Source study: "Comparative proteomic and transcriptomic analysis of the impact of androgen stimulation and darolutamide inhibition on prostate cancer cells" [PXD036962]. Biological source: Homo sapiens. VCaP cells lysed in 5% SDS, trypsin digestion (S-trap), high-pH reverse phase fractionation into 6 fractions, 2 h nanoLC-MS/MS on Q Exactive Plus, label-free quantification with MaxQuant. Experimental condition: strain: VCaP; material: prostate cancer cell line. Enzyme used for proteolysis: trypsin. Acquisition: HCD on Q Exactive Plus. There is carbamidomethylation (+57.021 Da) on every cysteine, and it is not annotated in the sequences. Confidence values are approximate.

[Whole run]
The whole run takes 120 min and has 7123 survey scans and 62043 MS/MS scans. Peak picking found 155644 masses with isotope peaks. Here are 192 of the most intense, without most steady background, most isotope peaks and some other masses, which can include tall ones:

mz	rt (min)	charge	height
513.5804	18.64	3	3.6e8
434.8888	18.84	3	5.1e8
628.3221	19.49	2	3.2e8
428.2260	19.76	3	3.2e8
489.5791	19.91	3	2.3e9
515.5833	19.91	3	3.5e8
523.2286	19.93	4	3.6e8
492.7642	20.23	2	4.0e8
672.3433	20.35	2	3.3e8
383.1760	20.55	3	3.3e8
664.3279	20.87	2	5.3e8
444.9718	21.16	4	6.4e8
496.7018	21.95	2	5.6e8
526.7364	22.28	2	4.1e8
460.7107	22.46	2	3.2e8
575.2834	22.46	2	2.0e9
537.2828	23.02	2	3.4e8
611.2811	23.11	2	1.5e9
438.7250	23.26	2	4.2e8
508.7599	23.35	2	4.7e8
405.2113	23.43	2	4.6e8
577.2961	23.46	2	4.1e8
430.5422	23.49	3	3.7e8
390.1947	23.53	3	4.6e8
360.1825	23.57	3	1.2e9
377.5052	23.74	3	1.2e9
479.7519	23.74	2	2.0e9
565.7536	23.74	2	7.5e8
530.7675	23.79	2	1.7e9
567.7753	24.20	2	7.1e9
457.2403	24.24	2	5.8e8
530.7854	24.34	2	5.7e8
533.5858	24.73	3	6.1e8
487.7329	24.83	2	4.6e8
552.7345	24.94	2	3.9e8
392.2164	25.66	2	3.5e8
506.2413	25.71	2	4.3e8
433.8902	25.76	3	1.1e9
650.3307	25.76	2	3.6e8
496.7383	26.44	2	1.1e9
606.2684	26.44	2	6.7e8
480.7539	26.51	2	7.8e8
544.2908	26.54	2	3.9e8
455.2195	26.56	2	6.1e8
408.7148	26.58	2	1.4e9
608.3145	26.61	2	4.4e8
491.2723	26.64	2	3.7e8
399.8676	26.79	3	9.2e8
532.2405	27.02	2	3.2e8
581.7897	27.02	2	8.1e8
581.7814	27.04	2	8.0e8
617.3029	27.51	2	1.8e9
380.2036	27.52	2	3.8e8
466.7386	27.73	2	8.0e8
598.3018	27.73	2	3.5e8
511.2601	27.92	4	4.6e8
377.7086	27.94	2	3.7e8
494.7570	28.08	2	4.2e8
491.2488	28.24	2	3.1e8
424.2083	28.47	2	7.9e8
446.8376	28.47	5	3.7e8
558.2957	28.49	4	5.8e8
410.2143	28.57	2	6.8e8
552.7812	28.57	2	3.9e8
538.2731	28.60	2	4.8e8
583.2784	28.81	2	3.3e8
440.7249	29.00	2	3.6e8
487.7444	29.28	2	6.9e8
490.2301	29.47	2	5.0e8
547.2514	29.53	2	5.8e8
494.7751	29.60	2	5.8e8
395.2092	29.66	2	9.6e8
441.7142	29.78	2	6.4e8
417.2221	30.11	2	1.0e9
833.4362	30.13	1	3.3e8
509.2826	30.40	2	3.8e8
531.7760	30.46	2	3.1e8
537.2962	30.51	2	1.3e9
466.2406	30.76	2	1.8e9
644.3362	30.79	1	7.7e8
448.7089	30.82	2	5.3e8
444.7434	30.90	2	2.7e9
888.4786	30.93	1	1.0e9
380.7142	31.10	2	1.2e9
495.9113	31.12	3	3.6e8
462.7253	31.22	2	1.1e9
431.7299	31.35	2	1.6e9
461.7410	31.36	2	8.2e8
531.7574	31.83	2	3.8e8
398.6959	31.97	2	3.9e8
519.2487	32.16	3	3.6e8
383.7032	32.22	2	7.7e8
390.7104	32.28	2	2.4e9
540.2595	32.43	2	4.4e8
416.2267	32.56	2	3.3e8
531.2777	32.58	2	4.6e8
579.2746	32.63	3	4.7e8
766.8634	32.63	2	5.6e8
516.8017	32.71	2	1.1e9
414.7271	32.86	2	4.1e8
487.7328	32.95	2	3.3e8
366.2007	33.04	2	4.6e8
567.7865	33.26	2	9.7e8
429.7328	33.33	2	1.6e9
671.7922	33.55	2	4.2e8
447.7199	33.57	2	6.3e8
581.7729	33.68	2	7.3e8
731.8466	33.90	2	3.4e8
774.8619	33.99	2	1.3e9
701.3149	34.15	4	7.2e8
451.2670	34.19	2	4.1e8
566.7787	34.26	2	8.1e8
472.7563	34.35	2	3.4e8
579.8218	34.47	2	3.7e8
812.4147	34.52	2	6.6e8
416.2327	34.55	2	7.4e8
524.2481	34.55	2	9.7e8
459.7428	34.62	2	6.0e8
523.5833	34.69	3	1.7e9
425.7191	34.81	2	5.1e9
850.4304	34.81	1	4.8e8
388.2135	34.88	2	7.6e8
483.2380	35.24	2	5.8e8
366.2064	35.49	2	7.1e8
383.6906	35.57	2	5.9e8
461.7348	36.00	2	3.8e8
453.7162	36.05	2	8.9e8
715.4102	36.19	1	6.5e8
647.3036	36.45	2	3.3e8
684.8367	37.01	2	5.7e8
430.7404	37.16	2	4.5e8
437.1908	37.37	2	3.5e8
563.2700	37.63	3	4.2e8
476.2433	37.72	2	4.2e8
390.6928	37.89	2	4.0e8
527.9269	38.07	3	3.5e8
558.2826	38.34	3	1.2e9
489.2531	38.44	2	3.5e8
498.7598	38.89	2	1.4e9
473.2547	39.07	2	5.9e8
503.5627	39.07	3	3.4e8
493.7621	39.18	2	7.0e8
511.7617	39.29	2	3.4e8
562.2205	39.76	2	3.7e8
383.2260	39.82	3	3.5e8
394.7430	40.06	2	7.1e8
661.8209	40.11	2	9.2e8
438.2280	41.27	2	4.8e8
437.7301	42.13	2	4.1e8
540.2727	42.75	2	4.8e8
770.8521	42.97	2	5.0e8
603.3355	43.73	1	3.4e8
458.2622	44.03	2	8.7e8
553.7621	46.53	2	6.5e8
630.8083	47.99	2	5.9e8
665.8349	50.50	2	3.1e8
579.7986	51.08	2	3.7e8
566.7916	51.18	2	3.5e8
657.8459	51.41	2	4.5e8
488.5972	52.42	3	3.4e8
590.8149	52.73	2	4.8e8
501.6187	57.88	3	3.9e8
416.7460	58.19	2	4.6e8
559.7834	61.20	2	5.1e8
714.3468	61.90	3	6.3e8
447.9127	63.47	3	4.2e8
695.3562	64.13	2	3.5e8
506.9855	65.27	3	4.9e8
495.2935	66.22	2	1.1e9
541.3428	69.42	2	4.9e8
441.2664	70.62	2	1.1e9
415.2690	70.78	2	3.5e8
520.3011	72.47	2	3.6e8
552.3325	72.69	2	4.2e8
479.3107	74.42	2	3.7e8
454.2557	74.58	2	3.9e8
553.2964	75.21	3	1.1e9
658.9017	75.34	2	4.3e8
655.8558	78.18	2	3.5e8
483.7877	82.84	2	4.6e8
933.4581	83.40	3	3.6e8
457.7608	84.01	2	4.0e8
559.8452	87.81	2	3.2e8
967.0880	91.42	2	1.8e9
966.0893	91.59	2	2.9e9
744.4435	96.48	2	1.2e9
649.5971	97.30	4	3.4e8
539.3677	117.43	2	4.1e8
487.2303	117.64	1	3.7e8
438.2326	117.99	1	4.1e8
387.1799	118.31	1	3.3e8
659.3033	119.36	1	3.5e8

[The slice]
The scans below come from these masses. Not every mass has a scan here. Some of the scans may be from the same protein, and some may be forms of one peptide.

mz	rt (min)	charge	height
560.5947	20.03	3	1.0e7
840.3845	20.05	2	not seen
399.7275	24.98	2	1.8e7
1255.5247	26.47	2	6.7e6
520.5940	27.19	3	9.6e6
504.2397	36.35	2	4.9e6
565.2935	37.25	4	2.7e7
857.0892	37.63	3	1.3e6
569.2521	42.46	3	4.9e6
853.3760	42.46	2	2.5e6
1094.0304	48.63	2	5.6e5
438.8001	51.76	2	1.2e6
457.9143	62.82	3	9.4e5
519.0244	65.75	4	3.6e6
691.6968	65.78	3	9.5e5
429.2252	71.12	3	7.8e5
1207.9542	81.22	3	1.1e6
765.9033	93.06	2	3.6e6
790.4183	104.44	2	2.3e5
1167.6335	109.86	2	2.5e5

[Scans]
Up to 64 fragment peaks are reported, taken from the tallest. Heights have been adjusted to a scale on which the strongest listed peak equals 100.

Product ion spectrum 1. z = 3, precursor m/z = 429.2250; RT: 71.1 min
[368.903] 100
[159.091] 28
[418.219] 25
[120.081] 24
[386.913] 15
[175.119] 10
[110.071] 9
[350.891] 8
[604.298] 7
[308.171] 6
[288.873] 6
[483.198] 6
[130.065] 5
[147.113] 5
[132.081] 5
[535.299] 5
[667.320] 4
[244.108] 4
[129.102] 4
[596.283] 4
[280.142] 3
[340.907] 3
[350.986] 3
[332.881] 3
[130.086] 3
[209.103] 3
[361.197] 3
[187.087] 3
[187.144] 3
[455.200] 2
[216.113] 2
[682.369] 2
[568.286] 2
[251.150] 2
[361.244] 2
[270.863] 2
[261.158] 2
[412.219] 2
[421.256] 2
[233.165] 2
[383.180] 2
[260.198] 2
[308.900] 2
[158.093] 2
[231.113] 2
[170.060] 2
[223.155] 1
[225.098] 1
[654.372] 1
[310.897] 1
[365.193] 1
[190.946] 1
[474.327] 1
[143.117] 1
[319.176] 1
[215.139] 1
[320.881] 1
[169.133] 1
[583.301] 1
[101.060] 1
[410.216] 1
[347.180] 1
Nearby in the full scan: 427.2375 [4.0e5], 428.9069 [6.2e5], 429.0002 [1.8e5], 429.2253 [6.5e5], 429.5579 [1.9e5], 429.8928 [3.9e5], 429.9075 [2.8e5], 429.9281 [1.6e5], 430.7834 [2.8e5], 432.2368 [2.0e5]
Candidates:
1. VAHLNFWGWR (confidence 99%)
Protein: Transmembrane protein 186 (TMEM186, Q96B77)
Labelled peaks: 110.071 H immonium, 120.081 F immonium, 143.117 a2, 158.093 y1-NH3, 159.091 W immonium, 175.119 y1, 308.171 b3, 361.197 y2, 365.193 int. HLN, 418.219 y3, 421.256 b4, 535.299 b5, 604.298 y4, 654.372 a6, 682.369 b6

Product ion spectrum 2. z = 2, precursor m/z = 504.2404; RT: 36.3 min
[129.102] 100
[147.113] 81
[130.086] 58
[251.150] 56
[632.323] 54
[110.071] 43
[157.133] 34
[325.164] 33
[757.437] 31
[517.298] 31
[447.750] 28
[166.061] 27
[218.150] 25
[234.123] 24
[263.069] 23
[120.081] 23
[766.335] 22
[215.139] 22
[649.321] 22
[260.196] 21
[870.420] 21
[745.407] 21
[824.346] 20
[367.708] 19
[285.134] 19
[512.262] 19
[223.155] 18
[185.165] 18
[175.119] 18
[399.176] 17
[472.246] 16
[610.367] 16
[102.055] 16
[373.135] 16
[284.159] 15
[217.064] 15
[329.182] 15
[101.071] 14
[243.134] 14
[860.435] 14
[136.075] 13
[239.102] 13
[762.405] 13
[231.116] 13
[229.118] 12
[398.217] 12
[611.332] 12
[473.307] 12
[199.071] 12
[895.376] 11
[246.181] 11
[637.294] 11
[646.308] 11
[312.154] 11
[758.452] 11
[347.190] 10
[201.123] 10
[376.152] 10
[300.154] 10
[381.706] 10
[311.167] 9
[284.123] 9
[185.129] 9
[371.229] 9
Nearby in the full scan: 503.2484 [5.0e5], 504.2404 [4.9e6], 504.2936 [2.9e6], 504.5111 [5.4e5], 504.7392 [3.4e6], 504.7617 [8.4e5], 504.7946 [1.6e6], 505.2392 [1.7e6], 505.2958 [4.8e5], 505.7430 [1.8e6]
Candidates:
1. M[+15.9949]DLDEQLK (confidence 99%)
Protein: Transcription elongation factor SPT5 (SUPT5H, O00267)
Labelled peaks: 101.071 Q immonium, 102.055 E immonium, 129.102 y1-H2O, 130.086 y1-NH3, 147.113 y1, 199.071 b2-CH4SO, 260.196 y2, 263.069 b2, 312.154 b3-CH4SO, 371.229 y3-NH3, 373.135 int. DEQ, 376.152 b3, 517.298 y4, 632.323 y5, 745.407 y6, 860.435 y7

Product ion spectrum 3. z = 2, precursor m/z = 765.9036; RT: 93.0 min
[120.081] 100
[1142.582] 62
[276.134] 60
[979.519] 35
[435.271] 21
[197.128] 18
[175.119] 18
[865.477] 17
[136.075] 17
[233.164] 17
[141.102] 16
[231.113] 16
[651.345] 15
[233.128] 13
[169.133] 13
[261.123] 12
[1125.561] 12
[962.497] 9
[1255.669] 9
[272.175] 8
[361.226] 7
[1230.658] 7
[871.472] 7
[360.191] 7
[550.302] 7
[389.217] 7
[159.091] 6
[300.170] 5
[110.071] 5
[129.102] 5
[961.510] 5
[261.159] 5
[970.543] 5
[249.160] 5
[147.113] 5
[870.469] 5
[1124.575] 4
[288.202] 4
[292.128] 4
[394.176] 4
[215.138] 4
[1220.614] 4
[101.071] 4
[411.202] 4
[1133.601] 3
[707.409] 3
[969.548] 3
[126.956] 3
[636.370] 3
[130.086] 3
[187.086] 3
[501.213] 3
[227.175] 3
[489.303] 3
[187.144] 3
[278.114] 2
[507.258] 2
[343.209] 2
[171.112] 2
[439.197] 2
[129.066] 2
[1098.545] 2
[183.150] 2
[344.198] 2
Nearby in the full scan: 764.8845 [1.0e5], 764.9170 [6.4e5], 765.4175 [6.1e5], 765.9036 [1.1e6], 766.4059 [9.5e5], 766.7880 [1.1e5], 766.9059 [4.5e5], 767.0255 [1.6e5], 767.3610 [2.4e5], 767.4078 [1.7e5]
Candidates:
1. GAFIYNTLTDFIR (confidence 99%)
Protein: Threonine--tRNA ligase 2, cytoplasmic (TARS3, A2RTX5)
Labelled peaks: 101.071 a2, 120.081 F immonium, 129.066 b2, 136.075 Y immonium, 175.119 y1, 187.144 int. TL-CO, 197.128 int. TL-H2O, 215.138 int. TL, 233.164 int. FI-CO, 261.159 int. FI, 276.134 b3, 278.114 int. YN, 288.202 y2, 389.217 b4, 435.271 y3, 550.302 y4, 651.345 y5, 865.477 y7, 961.510 y8-H2O, 962.497 y8-NH3, 979.519 y8, 1124.575 y9-H2O, 1125.561 y9-NH3, 1142.582 y9, 1255.669 y10
Likely also present: IWPYVYAFLQTK (2+), giving 147.113 y1, 300.170 b2, 489.303 y4, 636.370 y5, 707.409 y6, 870.469 y7

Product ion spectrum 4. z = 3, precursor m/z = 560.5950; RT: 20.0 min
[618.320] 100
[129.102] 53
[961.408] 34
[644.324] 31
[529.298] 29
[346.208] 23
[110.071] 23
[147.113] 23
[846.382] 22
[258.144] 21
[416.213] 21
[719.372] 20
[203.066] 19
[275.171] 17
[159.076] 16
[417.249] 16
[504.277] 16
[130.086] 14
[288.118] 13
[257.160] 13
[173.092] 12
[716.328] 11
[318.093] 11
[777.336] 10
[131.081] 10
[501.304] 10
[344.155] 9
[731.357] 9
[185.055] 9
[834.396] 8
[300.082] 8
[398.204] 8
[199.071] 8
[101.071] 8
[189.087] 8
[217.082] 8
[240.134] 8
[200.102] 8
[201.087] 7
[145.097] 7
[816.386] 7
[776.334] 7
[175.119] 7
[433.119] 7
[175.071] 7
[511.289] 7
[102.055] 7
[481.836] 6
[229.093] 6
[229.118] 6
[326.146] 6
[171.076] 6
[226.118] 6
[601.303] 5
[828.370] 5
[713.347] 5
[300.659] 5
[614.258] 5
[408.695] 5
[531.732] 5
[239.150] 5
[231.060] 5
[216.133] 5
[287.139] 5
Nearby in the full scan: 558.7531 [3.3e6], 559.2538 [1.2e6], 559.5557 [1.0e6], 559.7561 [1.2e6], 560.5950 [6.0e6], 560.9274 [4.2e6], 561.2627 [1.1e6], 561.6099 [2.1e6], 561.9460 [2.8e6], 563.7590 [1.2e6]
Candidates:
1. KSAEIDSDDTGGSAAQK (confidence 99%)
Protein: Kinesin-1 heavy chain (KIF5B, P33176)
Labelled peaks: 101.071 Q immonium, 102.055 E immonium, 129.102 y1-H2O, 130.086 y1-NH3, 131.081 int. SA-CO, 147.113 y1, 159.076 int. SA, 173.092 int. AE-CO, 175.071 int. DS-CO, 185.055 int. DS-H2O, 189.087 int. DT-CO, 199.071 int. DT-H2O, 200.102 int. AQ, 201.087 int. AE, 203.066 int. DS, 216.133 b2, 217.082 int. DT, 229.118 int. ID, 231.060 int. DD, 257.160 y2-H2O, 258.144 y2-NH3, 275.171 y2, 288.118 int. SAE, 300.082 int. DSD-H2O, 300.659 y7-H2O++, 318.093 int. DSD, 346.208 y3, 398.204 b4-H2O, 408.695 y9-H2O++, 416.213 b4, 417.249 y4, 433.119 int. DSDD, 501.304 a5, 504.277 y5, 511.289 b5-H2O, 529.298 b5, 531.732 b10++, 618.320 y7, 644.324 b6, 713.347 b7-H2O, 719.372 y8, 731.357 b7, 776.334 y16++, 816.386 y9-H2O, 828.370 b8-H2O, 834.396 y9, 846.382 b8, 961.408 b9

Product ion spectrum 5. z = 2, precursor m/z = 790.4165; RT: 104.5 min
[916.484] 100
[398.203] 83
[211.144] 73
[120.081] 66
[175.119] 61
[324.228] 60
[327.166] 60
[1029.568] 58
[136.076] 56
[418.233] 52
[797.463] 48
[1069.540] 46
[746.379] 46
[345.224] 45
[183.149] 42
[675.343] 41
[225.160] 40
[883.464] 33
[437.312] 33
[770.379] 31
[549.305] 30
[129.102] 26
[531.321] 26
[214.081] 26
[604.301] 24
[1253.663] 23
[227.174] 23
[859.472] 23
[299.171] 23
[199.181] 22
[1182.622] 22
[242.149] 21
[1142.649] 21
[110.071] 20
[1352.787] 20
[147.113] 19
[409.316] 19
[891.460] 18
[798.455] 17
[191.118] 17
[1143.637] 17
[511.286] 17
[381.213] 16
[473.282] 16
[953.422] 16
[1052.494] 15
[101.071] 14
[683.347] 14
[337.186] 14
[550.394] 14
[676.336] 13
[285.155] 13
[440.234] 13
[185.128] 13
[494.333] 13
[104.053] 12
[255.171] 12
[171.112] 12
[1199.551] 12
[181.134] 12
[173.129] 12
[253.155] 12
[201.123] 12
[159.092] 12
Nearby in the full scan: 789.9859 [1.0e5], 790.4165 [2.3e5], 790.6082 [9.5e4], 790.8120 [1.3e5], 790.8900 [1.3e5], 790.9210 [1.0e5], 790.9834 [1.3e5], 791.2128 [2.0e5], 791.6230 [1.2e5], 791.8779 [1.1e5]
Candidates:
1. [+27.9949]-NALALWLSHLEER (confidence 80%)
Protein: Protein Smaug homolog 2 (SAMD4B, Q5PRF9), if the peptide is right
Labelled peaks: 110.071 H immonium, 159.092 W immonium, 175.119 y1, 214.081 b2, 299.171 a3, 327.166 b3, 398.203 b4, 511.286 b5, 683.347 y5, 770.379 y6, 883.464 y7, 1069.540 y8, 1182.622 y9, 1253.663 y10

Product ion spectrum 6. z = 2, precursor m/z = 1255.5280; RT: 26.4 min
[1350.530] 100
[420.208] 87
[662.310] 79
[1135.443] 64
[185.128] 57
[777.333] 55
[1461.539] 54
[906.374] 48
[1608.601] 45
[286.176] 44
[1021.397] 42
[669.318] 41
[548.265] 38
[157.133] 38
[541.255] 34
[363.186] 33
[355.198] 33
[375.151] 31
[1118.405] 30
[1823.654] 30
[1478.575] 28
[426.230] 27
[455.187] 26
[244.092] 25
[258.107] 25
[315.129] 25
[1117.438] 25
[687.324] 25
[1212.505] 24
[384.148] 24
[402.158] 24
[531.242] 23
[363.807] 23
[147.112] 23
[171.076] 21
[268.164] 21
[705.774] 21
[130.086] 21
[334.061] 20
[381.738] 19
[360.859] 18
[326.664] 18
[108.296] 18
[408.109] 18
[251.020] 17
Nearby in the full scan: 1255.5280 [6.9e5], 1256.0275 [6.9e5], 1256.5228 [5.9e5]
Candidates:
1. ALTSADGASEEQSQNDEDNQGSEK (confidence 99%)
Protein: Small ribosomal subunit protein mS27 (MRPS27, Q92552)
Labelled peaks: 130.086 y1-NH3, 147.112 y1, 157.133 a2, 185.128 b2, 244.092 int. ADG, 258.107 int. EQ, 268.164 b3-H2O, 286.176 b3, 315.129 int. ADGA, 355.198 b4-H2O, 363.186 y3, 375.151 int. TSAD, 402.158 int. QGSE, 420.208 y4, 426.230 b5-H2O, 531.242 y5-NH3, 541.255 b6-H2O, 548.265 y5, 662.310 y6, 669.318 b8-H2O, 687.324 b8, 777.333 y7, 906.374 y8, 1021.397 y9, 1117.438 y10-H2O, 1118.405 y10-NH3, 1135.443 y10, 1350.530 y12, 1461.539 y13-NH3, 1478.575 y13

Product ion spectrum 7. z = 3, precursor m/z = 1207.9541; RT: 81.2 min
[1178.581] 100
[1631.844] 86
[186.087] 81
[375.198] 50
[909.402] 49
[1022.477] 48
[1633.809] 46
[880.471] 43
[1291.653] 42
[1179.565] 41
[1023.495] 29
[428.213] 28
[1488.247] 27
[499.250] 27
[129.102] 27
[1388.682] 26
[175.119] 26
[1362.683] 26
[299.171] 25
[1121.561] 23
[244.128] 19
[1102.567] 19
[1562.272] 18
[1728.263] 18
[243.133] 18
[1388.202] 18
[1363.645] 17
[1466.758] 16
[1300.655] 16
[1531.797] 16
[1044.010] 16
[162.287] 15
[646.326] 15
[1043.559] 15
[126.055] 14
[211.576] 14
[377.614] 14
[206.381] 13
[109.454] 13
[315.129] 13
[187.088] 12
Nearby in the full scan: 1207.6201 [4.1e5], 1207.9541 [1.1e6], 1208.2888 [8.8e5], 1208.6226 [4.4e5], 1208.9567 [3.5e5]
Candidates:
1. ANLEAFTVDKDITLTNDKPATAIGVIGNFTDAER isolated at M+1 (confidence 70%)
2. ANLEAFTVDKDITLTN[+0.9840]DKPATAIGVIGNFTDAER (confidence 15%)
The 1 Da shift has two readings: isotope or deamidation.
Protein: Kinesin-1 heavy chain (KIF5B, P33176)
Labelled peaks, assuming the first: 175.119 y1, 186.087 b2, 243.133 int. LE, 244.128 int. DK, 299.171 b3, 375.198 y3, 428.213 b4, 499.250 b5, 646.326 b6, 880.471 y17++, 909.402 y8, 1022.477 y9, 1121.561 y10, 1178.581 y11, 1291.653 y12, 1300.655 b12-NH3, 1362.683 y13, 1388.202 y26++, 1488.247 y28++, 1531.797 b14, 1631.844 y16

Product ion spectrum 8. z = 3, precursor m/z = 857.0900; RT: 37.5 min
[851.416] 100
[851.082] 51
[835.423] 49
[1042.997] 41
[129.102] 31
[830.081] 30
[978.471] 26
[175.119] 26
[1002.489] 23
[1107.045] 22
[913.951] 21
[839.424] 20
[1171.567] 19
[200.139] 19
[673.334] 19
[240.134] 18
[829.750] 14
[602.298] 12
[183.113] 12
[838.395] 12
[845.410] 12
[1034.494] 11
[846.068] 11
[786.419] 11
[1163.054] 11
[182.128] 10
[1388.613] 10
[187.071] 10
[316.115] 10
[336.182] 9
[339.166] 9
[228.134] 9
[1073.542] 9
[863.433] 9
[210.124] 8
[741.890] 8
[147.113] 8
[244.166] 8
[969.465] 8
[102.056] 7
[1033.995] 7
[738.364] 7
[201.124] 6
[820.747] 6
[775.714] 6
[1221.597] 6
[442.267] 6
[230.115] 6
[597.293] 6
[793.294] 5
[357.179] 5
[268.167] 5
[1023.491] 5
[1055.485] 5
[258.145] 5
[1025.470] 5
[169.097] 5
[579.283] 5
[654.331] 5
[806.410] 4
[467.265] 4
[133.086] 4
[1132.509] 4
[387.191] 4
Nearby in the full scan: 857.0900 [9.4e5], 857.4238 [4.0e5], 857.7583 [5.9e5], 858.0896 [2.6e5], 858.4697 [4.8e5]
Candidates:
1. QVEKEETNEIQVVNEEPQRDR (confidence 99%)
Protein: Golgi membrane protein 1 (GOLM1, Q8NBJ4)
Labelled peaks: 102.056 E immonium, 175.119 y1, 200.139 a2, 210.124 b2-H2O, 228.134 b2, 240.134 int. EK-H2O, 258.145 int. EK, 336.182 y5++, 339.166 b3-H2O, 357.179 b3, 387.191 int. EKE, 467.265 b4-H2O, 597.293 b5-NH3, 654.331 y5-NH3, 738.364 y18+++, 741.890 y12++, 806.410 y13++, 851.082 p-H2O+++, 851.416 p-NH3+++, 863.433 y14++, 913.951 y15++, 969.465 y16-H2O++, 978.471 y16++, 1025.470 y8-H2O, 1033.995 y17-H2O++, 1034.494 y17-NH3++, 1042.997 y17++, 1107.045 y18++, 1163.054 y19-NH3++, 1171.567 y19++

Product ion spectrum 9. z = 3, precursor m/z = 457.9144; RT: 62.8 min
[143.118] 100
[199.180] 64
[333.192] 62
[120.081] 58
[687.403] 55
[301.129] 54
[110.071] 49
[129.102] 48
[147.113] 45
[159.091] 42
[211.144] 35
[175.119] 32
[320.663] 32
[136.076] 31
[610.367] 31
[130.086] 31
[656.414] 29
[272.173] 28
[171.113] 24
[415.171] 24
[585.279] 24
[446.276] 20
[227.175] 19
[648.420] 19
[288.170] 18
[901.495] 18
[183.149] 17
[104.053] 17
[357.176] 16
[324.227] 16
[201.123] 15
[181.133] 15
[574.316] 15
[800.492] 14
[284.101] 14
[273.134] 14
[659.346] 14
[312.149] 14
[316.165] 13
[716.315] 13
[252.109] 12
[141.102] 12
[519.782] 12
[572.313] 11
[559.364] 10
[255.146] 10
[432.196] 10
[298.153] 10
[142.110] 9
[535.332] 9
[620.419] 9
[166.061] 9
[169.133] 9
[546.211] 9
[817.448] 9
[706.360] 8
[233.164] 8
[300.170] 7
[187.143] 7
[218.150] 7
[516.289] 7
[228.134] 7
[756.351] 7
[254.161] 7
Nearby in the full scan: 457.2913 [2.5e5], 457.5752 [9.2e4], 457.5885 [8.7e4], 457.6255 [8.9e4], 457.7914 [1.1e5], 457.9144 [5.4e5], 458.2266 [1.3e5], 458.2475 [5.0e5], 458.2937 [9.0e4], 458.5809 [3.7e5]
Candidates:
1. AVYHNMPLIWK (confidence 99%)
Protein: Small ribosomal subunit protein mS27 (MRPS27, Q92552)
Labelled peaks: 104.053 M immonium, 110.071 H immonium, 129.102 y1-H2O, 130.086 y1-NH3, 136.076 Y immonium, 143.118 a2, 147.113 y1, 159.091 W immonium, 171.113 b2, 316.165 b3-H2O, 324.227 int. PLI, 333.192 y2, 415.171 int. YHN, 446.276 y3, 519.782 y8++, 546.211 int. YHNM, 559.364 y4, 585.279 b5, 656.414 y5, 716.315 b6, 901.495 y7

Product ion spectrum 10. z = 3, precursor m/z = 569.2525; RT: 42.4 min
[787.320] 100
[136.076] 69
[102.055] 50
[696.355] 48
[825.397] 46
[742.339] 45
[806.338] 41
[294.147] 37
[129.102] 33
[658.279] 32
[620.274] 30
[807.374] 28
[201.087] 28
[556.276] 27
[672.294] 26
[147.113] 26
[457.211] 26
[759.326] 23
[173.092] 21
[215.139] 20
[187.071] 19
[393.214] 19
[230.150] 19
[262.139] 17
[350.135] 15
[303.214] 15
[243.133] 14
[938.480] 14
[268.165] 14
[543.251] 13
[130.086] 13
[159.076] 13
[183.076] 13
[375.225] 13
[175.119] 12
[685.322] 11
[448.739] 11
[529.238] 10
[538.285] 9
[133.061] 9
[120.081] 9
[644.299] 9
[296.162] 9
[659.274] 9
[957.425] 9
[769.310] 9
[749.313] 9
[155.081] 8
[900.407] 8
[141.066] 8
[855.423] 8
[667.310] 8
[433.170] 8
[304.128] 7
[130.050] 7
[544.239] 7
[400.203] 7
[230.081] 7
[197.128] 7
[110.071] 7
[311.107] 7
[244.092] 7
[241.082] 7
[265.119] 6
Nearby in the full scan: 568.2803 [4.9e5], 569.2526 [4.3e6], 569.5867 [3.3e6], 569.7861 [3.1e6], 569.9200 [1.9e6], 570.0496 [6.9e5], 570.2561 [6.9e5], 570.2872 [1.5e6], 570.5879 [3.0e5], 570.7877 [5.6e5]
Candidates:
1. DQREEELGEYYM[+15.9949]K (confidence 99%)
Protein: Transcription elongation factor SPT5 (SUPT5H, O00267)
Labelled peaks: 102.055 E immonium, 129.102 y1-H2O, 130.086 y1-NH3, 136.076 Y immonium, 147.113 y1, 230.150 y2-CH4SO, 244.092 b2, 265.119 b4++, 294.147 y2, 350.135 int. GEY, 393.214 y3-CH4SO, 457.211 y3, 529.238 b4, 543.251 int. QREE, 544.239 int. REEE, 556.276 y4-CH4SO, 620.274 y4, 658.279 b5, 685.322 y5-CH4SO, 742.339 y6-CH4SO, 749.313 y5, 759.326 a6, 769.310 b6-H2O, 787.320 b6, 806.338 y6, 855.423 y7-CH4SO, 900.407 b7, 957.425 b8
Likely also present: EAIEGTYIDK (2+), giving 201.087 b2, 262.139 y2, 375.225 y3, 538.285 y4, 696.355 y6, 825.397 y7, 938.480 y8

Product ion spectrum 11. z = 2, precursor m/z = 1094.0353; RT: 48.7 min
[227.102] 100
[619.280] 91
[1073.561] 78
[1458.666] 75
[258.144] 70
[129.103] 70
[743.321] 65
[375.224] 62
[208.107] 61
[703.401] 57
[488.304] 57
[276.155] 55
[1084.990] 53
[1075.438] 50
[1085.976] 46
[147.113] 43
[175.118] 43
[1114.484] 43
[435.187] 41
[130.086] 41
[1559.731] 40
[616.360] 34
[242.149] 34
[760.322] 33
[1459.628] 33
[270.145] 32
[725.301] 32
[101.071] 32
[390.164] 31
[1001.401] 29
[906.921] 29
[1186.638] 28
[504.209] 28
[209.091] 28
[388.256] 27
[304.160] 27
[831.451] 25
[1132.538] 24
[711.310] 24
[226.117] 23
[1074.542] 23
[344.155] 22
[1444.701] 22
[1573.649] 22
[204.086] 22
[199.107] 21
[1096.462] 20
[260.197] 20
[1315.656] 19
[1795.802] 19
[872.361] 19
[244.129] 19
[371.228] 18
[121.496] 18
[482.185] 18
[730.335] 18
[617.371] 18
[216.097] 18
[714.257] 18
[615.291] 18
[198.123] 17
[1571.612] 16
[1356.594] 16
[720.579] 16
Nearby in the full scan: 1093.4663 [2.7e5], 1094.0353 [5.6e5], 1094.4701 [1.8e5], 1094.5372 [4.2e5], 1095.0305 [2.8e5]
Candidates:
1. [+27.9949]-QLDDKDEEINQQSQLVEK (confidence 60%)
Protein: Kinesin-1 heavy chain (KIF5B, P33176), if the peptide is right
Labelled peaks: 101.071 Q immonium, 129.103 y1-H2O, 130.086 y1-NH3, 147.113 y1, 216.097 int. QS, 242.149 a2, 244.129 int. DK, 258.144 y2-H2O, 270.145 b2, 276.155 y2, 344.155 int. QQS, 375.224 y3, 482.185 b4-H2O, 488.304 y4, 616.360 y5, 703.401 y6, 725.301 b6-H2O, 743.321 b6, 831.451 y7, 872.361 b7, 906.921 b15++, 1001.401 b8, 1073.561 y9, 1096.462 b9-H2O, 1114.484 b9, 1186.638 y10, 1356.594 b11, 1444.701 y12, 1559.731 y13, 1795.802 b15-NH3

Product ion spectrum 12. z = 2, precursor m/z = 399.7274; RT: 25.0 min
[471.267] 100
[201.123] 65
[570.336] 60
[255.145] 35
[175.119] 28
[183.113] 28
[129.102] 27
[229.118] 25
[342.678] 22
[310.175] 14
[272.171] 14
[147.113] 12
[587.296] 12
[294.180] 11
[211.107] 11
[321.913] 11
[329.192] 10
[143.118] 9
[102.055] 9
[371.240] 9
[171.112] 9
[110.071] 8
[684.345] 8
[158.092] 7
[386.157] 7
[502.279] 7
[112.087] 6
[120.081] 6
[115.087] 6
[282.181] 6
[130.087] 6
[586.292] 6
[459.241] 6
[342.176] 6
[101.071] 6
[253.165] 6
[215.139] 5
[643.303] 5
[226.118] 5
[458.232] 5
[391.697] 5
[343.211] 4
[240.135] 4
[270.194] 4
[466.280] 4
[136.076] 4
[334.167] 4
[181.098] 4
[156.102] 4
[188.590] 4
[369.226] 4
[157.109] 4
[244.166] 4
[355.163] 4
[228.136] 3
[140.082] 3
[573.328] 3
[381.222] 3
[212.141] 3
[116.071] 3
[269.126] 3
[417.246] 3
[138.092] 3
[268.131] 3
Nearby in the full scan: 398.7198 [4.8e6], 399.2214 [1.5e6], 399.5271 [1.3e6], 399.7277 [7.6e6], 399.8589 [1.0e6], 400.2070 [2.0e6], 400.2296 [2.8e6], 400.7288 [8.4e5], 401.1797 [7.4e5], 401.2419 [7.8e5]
Candidates:
1. EVVAGAPR (confidence 98%)
Protein: Isoform 3 of Protein Wiz (WIZ, O95785-3) (or a close relative)
Labelled peaks: 102.055 a1, 112.087 R-NH3 immonium, 143.118 int. VA-CO, 157.109 y1-H2O, 158.092 y1-NH3, 171.112 int. VA, 175.119 y1, 201.123 a2, 211.107 b2-H2O, 226.118 int. GAP, 228.136 int. VAG, 229.118 b2, 255.145 y2-NH3, 272.171 y2, 310.175 b3-H2O, 343.211 y3, 471.267 y5, 570.336 y6

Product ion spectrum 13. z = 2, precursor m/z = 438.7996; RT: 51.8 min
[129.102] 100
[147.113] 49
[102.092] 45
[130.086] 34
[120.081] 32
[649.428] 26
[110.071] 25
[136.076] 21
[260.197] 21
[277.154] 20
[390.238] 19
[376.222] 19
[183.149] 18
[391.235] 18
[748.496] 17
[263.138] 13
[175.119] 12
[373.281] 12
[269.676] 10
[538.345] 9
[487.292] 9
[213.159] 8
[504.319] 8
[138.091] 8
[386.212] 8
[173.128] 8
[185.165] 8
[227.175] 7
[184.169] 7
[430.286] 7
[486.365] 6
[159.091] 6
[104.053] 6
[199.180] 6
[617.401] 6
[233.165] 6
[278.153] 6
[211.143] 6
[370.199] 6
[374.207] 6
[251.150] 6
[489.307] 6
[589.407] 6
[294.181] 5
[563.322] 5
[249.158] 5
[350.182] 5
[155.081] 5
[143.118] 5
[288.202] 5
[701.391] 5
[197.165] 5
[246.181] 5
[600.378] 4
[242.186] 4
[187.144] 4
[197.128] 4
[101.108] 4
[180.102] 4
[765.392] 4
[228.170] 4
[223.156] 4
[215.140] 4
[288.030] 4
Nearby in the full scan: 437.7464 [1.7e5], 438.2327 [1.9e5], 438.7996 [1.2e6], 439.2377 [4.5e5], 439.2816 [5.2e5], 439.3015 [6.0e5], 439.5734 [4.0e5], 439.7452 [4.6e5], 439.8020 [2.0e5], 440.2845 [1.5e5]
Candidates:
1. KVYLLLK (confidence 99%)
Protein: PCI domain-containing protein 2 (PCID2, Q5JVF3)
Labelled peaks: 101.108 a1, 129.102 y1-H2O, 130.086 y1-NH3, 136.076 Y immonium, 147.113 y1, 211.143 b2-NH3, 228.170 b2, 242.186 y2-H2O, 260.197 y2, 373.281 y3, 374.207 b3-NH3, 376.222 int. VYL, 390.238 int. YLL, 391.235 b3, 430.286 p-NH3++, 486.365 y4, 487.292 b4-NH3, 489.307 int. VYLL, 504.319 b4, 589.407 a5, 600.378 b5-NH3, 617.401 b5, 649.428 y5, 748.496 y6

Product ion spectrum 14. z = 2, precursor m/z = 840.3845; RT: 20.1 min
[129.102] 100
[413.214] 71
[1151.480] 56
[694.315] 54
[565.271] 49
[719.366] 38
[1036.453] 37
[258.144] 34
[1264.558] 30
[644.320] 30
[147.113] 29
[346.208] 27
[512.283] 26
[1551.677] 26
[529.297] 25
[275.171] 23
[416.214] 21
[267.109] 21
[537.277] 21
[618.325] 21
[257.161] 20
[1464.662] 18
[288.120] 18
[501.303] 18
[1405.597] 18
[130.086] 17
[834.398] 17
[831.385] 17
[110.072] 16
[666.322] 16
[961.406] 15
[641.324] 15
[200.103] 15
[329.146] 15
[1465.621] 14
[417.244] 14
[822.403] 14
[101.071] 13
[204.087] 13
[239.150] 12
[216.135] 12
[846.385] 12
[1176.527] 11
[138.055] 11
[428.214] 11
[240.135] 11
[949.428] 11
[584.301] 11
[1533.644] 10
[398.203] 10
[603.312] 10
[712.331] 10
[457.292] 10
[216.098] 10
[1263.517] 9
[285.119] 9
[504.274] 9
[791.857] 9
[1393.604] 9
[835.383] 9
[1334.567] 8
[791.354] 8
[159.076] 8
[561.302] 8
Same neutral mass as scan 4, at another charge and at about the same time. Shared peaks include scan 4's y1, y2, y3, y4, y5, y7, y8 and y9.
Candidates:
1. KSAEIDSDDTGGSAAQK (confidence 90%)
Protein: Kinesin-1 heavy chain (KIF5B, P33176)
Labelled peaks: 101.071 Q immonium, 129.102 y1-H2O, 130.086 y1-NH3, 147.113 y1, 159.076 int. SA, 200.103 int. AQ, 216.098 int. TGG, 216.135 b2, 257.161 y2-H2O, 258.144 y2-NH3, 275.171 y2, 288.120 int. SAE, 346.208 y3, 398.203 b4-H2O, 416.214 b4, 417.244 y4, 501.303 a5, 504.274 y5, 529.297 b5, 561.302 y6, 618.325 y7, 644.320 b6, 694.315 b15-H2O++, 719.366 y8, 831.385 p-H2O++, 834.398 y9, 846.385 b8, 949.428 y10, 961.406 b9, 1036.453 y11, 1151.480 y12, 1263.517 b13, 1264.558 y13, 1334.567 b14, 1393.604 y14, 1405.597 b15, 1464.662 y15, 1533.644 b16, 1551.677 y16

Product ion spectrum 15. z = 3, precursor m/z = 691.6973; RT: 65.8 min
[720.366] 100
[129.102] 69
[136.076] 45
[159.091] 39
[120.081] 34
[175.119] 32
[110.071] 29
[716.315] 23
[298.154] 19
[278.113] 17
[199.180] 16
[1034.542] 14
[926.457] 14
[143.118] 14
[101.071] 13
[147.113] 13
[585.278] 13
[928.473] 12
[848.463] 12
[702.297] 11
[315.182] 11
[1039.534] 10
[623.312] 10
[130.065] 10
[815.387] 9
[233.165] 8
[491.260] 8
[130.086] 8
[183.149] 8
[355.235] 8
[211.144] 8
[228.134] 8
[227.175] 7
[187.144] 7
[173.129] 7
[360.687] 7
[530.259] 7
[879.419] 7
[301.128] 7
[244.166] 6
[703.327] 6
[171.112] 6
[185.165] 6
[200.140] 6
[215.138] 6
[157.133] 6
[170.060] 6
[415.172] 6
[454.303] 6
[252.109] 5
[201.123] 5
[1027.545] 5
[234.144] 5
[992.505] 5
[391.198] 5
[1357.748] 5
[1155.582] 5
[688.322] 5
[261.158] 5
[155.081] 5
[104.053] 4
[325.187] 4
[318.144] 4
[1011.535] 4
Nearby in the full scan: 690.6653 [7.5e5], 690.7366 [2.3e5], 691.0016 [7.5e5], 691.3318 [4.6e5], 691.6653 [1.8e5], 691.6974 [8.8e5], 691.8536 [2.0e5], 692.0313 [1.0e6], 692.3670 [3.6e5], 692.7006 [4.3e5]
Against scan 9, this peptide measures about 701.35 Da heavier. Shared peaks include scan 9's b2, b5 and b6. Moved by the same mass: scan 9's y1 to 848.463 (y7 here), y2 to 1034.542 (y8 here), y5 to 1357.748 (y11 here).
Candidates:
1. AVYHNMPLIWKPGYLDR (confidence 99%)
Protein: Small ribosomal subunit protein mS27 (MRPS27, Q92552)
Labelled peaks: 104.053 M immonium, 110.071 H immonium, 136.076 Y immonium, 143.118 a2, 155.081 int. PG, 159.091 W immonium, 171.112 b2, 175.119 y1, 183.149 int. PL-CO, 199.180 int. LI-CO, 211.144 int. PL, 227.175 int. LI, 252.109 int. HN, 301.128 int. YH, 315.182 int. WK, 318.144 int. PGY, 360.687 y6++, 415.172 int. YHN, 585.278 b5, 623.312 y5, 688.322 a6, 716.315 b6, 720.366 y6, 848.463 y7, 926.457 b8, 992.505 y16-H2O++, 1034.542 y8, 1039.534 b9, 1357.748 y11

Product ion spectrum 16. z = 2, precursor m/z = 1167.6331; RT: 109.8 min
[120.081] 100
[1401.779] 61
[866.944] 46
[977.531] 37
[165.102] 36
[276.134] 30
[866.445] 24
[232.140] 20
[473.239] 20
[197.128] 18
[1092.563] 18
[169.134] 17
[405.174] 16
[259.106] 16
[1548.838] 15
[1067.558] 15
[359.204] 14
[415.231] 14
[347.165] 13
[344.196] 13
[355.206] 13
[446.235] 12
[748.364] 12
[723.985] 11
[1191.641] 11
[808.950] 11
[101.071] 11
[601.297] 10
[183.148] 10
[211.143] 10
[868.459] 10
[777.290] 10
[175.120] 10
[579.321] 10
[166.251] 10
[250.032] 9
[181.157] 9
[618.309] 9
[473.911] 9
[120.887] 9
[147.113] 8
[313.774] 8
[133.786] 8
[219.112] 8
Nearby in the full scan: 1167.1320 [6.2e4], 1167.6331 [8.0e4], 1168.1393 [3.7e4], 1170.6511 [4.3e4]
Candidates:
1. ALPVFEQFPLVDGTLFLSPSR isolated at M+1 (confidence 90%)
Protein: Headcase protein homolog (HECA, Q9UBI9)
Labelled peaks: 101.071 Q immonium, 120.081 F immonium, 175.120 y1, 344.196 int. PVF, 359.204 y3, 405.174 int. FEQ, 446.235 y4, 473.239 int. PVFE, 601.297 int. PVFEQ, 748.364 int. PVFEQF, 977.531 y9, 1092.563 y10, 1191.641 y11, 1401.779 y13, 1548.838 y14

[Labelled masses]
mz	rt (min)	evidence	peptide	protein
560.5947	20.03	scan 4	KSAEIDSDDTGGSAAQK	KIF5B
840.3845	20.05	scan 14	KSAEIDSDDTGGSAAQK	KIF5B
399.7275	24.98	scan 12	EVVAGAPR	WIZ (or a close relative)
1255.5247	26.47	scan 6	ALTSADGASEEQSQNDEDNQGSEK	MRPS27
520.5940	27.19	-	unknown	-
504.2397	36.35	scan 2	M[+15.9949]DLDEQLK	SUPT5H
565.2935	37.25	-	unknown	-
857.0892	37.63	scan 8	QVEKEETNEIQVVNEEPQRDR	GOLM1
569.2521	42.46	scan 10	DQREEELGEYYM[+15.9949]K	SUPT5H
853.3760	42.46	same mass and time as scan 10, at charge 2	DQREEELGEYYM[+15.9949]K	SUPT5H
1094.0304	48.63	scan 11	[+27.9949]-QLDDKDEEINQQSQLVEK (uncertain)	KIF5B, if the peptide is right
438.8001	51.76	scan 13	KVYLLLK	PCID2
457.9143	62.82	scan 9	AVYHNMPLIWK	MRPS27
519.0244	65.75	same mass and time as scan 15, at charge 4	AVYHNMPLIWKPGYLDR	MRPS27
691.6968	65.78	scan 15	AVYHNMPLIWKPGYLDR	MRPS27
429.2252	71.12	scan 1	VAHLNFWGWR	TMEM186
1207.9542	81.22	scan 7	ANLEAFTVDKDITLTNDKPATAIGVIGNFTDAER isolated at M+1 (uncertain)	KIF5B
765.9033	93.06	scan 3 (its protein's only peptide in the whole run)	GAFIYNTLTDFIR	TARS3 (rests on one peptide)
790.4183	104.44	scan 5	[+27.9949]-NALALWLSHLEER (uncertain)	SAMD4B, if the peptide is right
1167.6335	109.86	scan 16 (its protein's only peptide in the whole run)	ALPVFEQFPLVDGTLFLSPSR isolated at M+1	HECA (rests on one peptide)

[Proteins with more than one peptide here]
- Scans 2 and 10: 2 peptides of Transcription elongation factor SPT5 (SUPT5H, O00267). These scans cover residues 131-143 and 1067-1074 of its 1087 residues.
- Scans 4, 7 and 14: 2 peptides of Kinesin-1 heavy chain (KIF5B, P33176). These scans cover residues 385-418 and 813-829 of its 963 residues. Scan 11 may belong here too.
- Scans 6, 9 and 15: 3 peptides of Small ribosomal subunit protein mS27 (MRPS27, Q92552). These scans cover residues 242-258 and 289-312 of its 414 residues.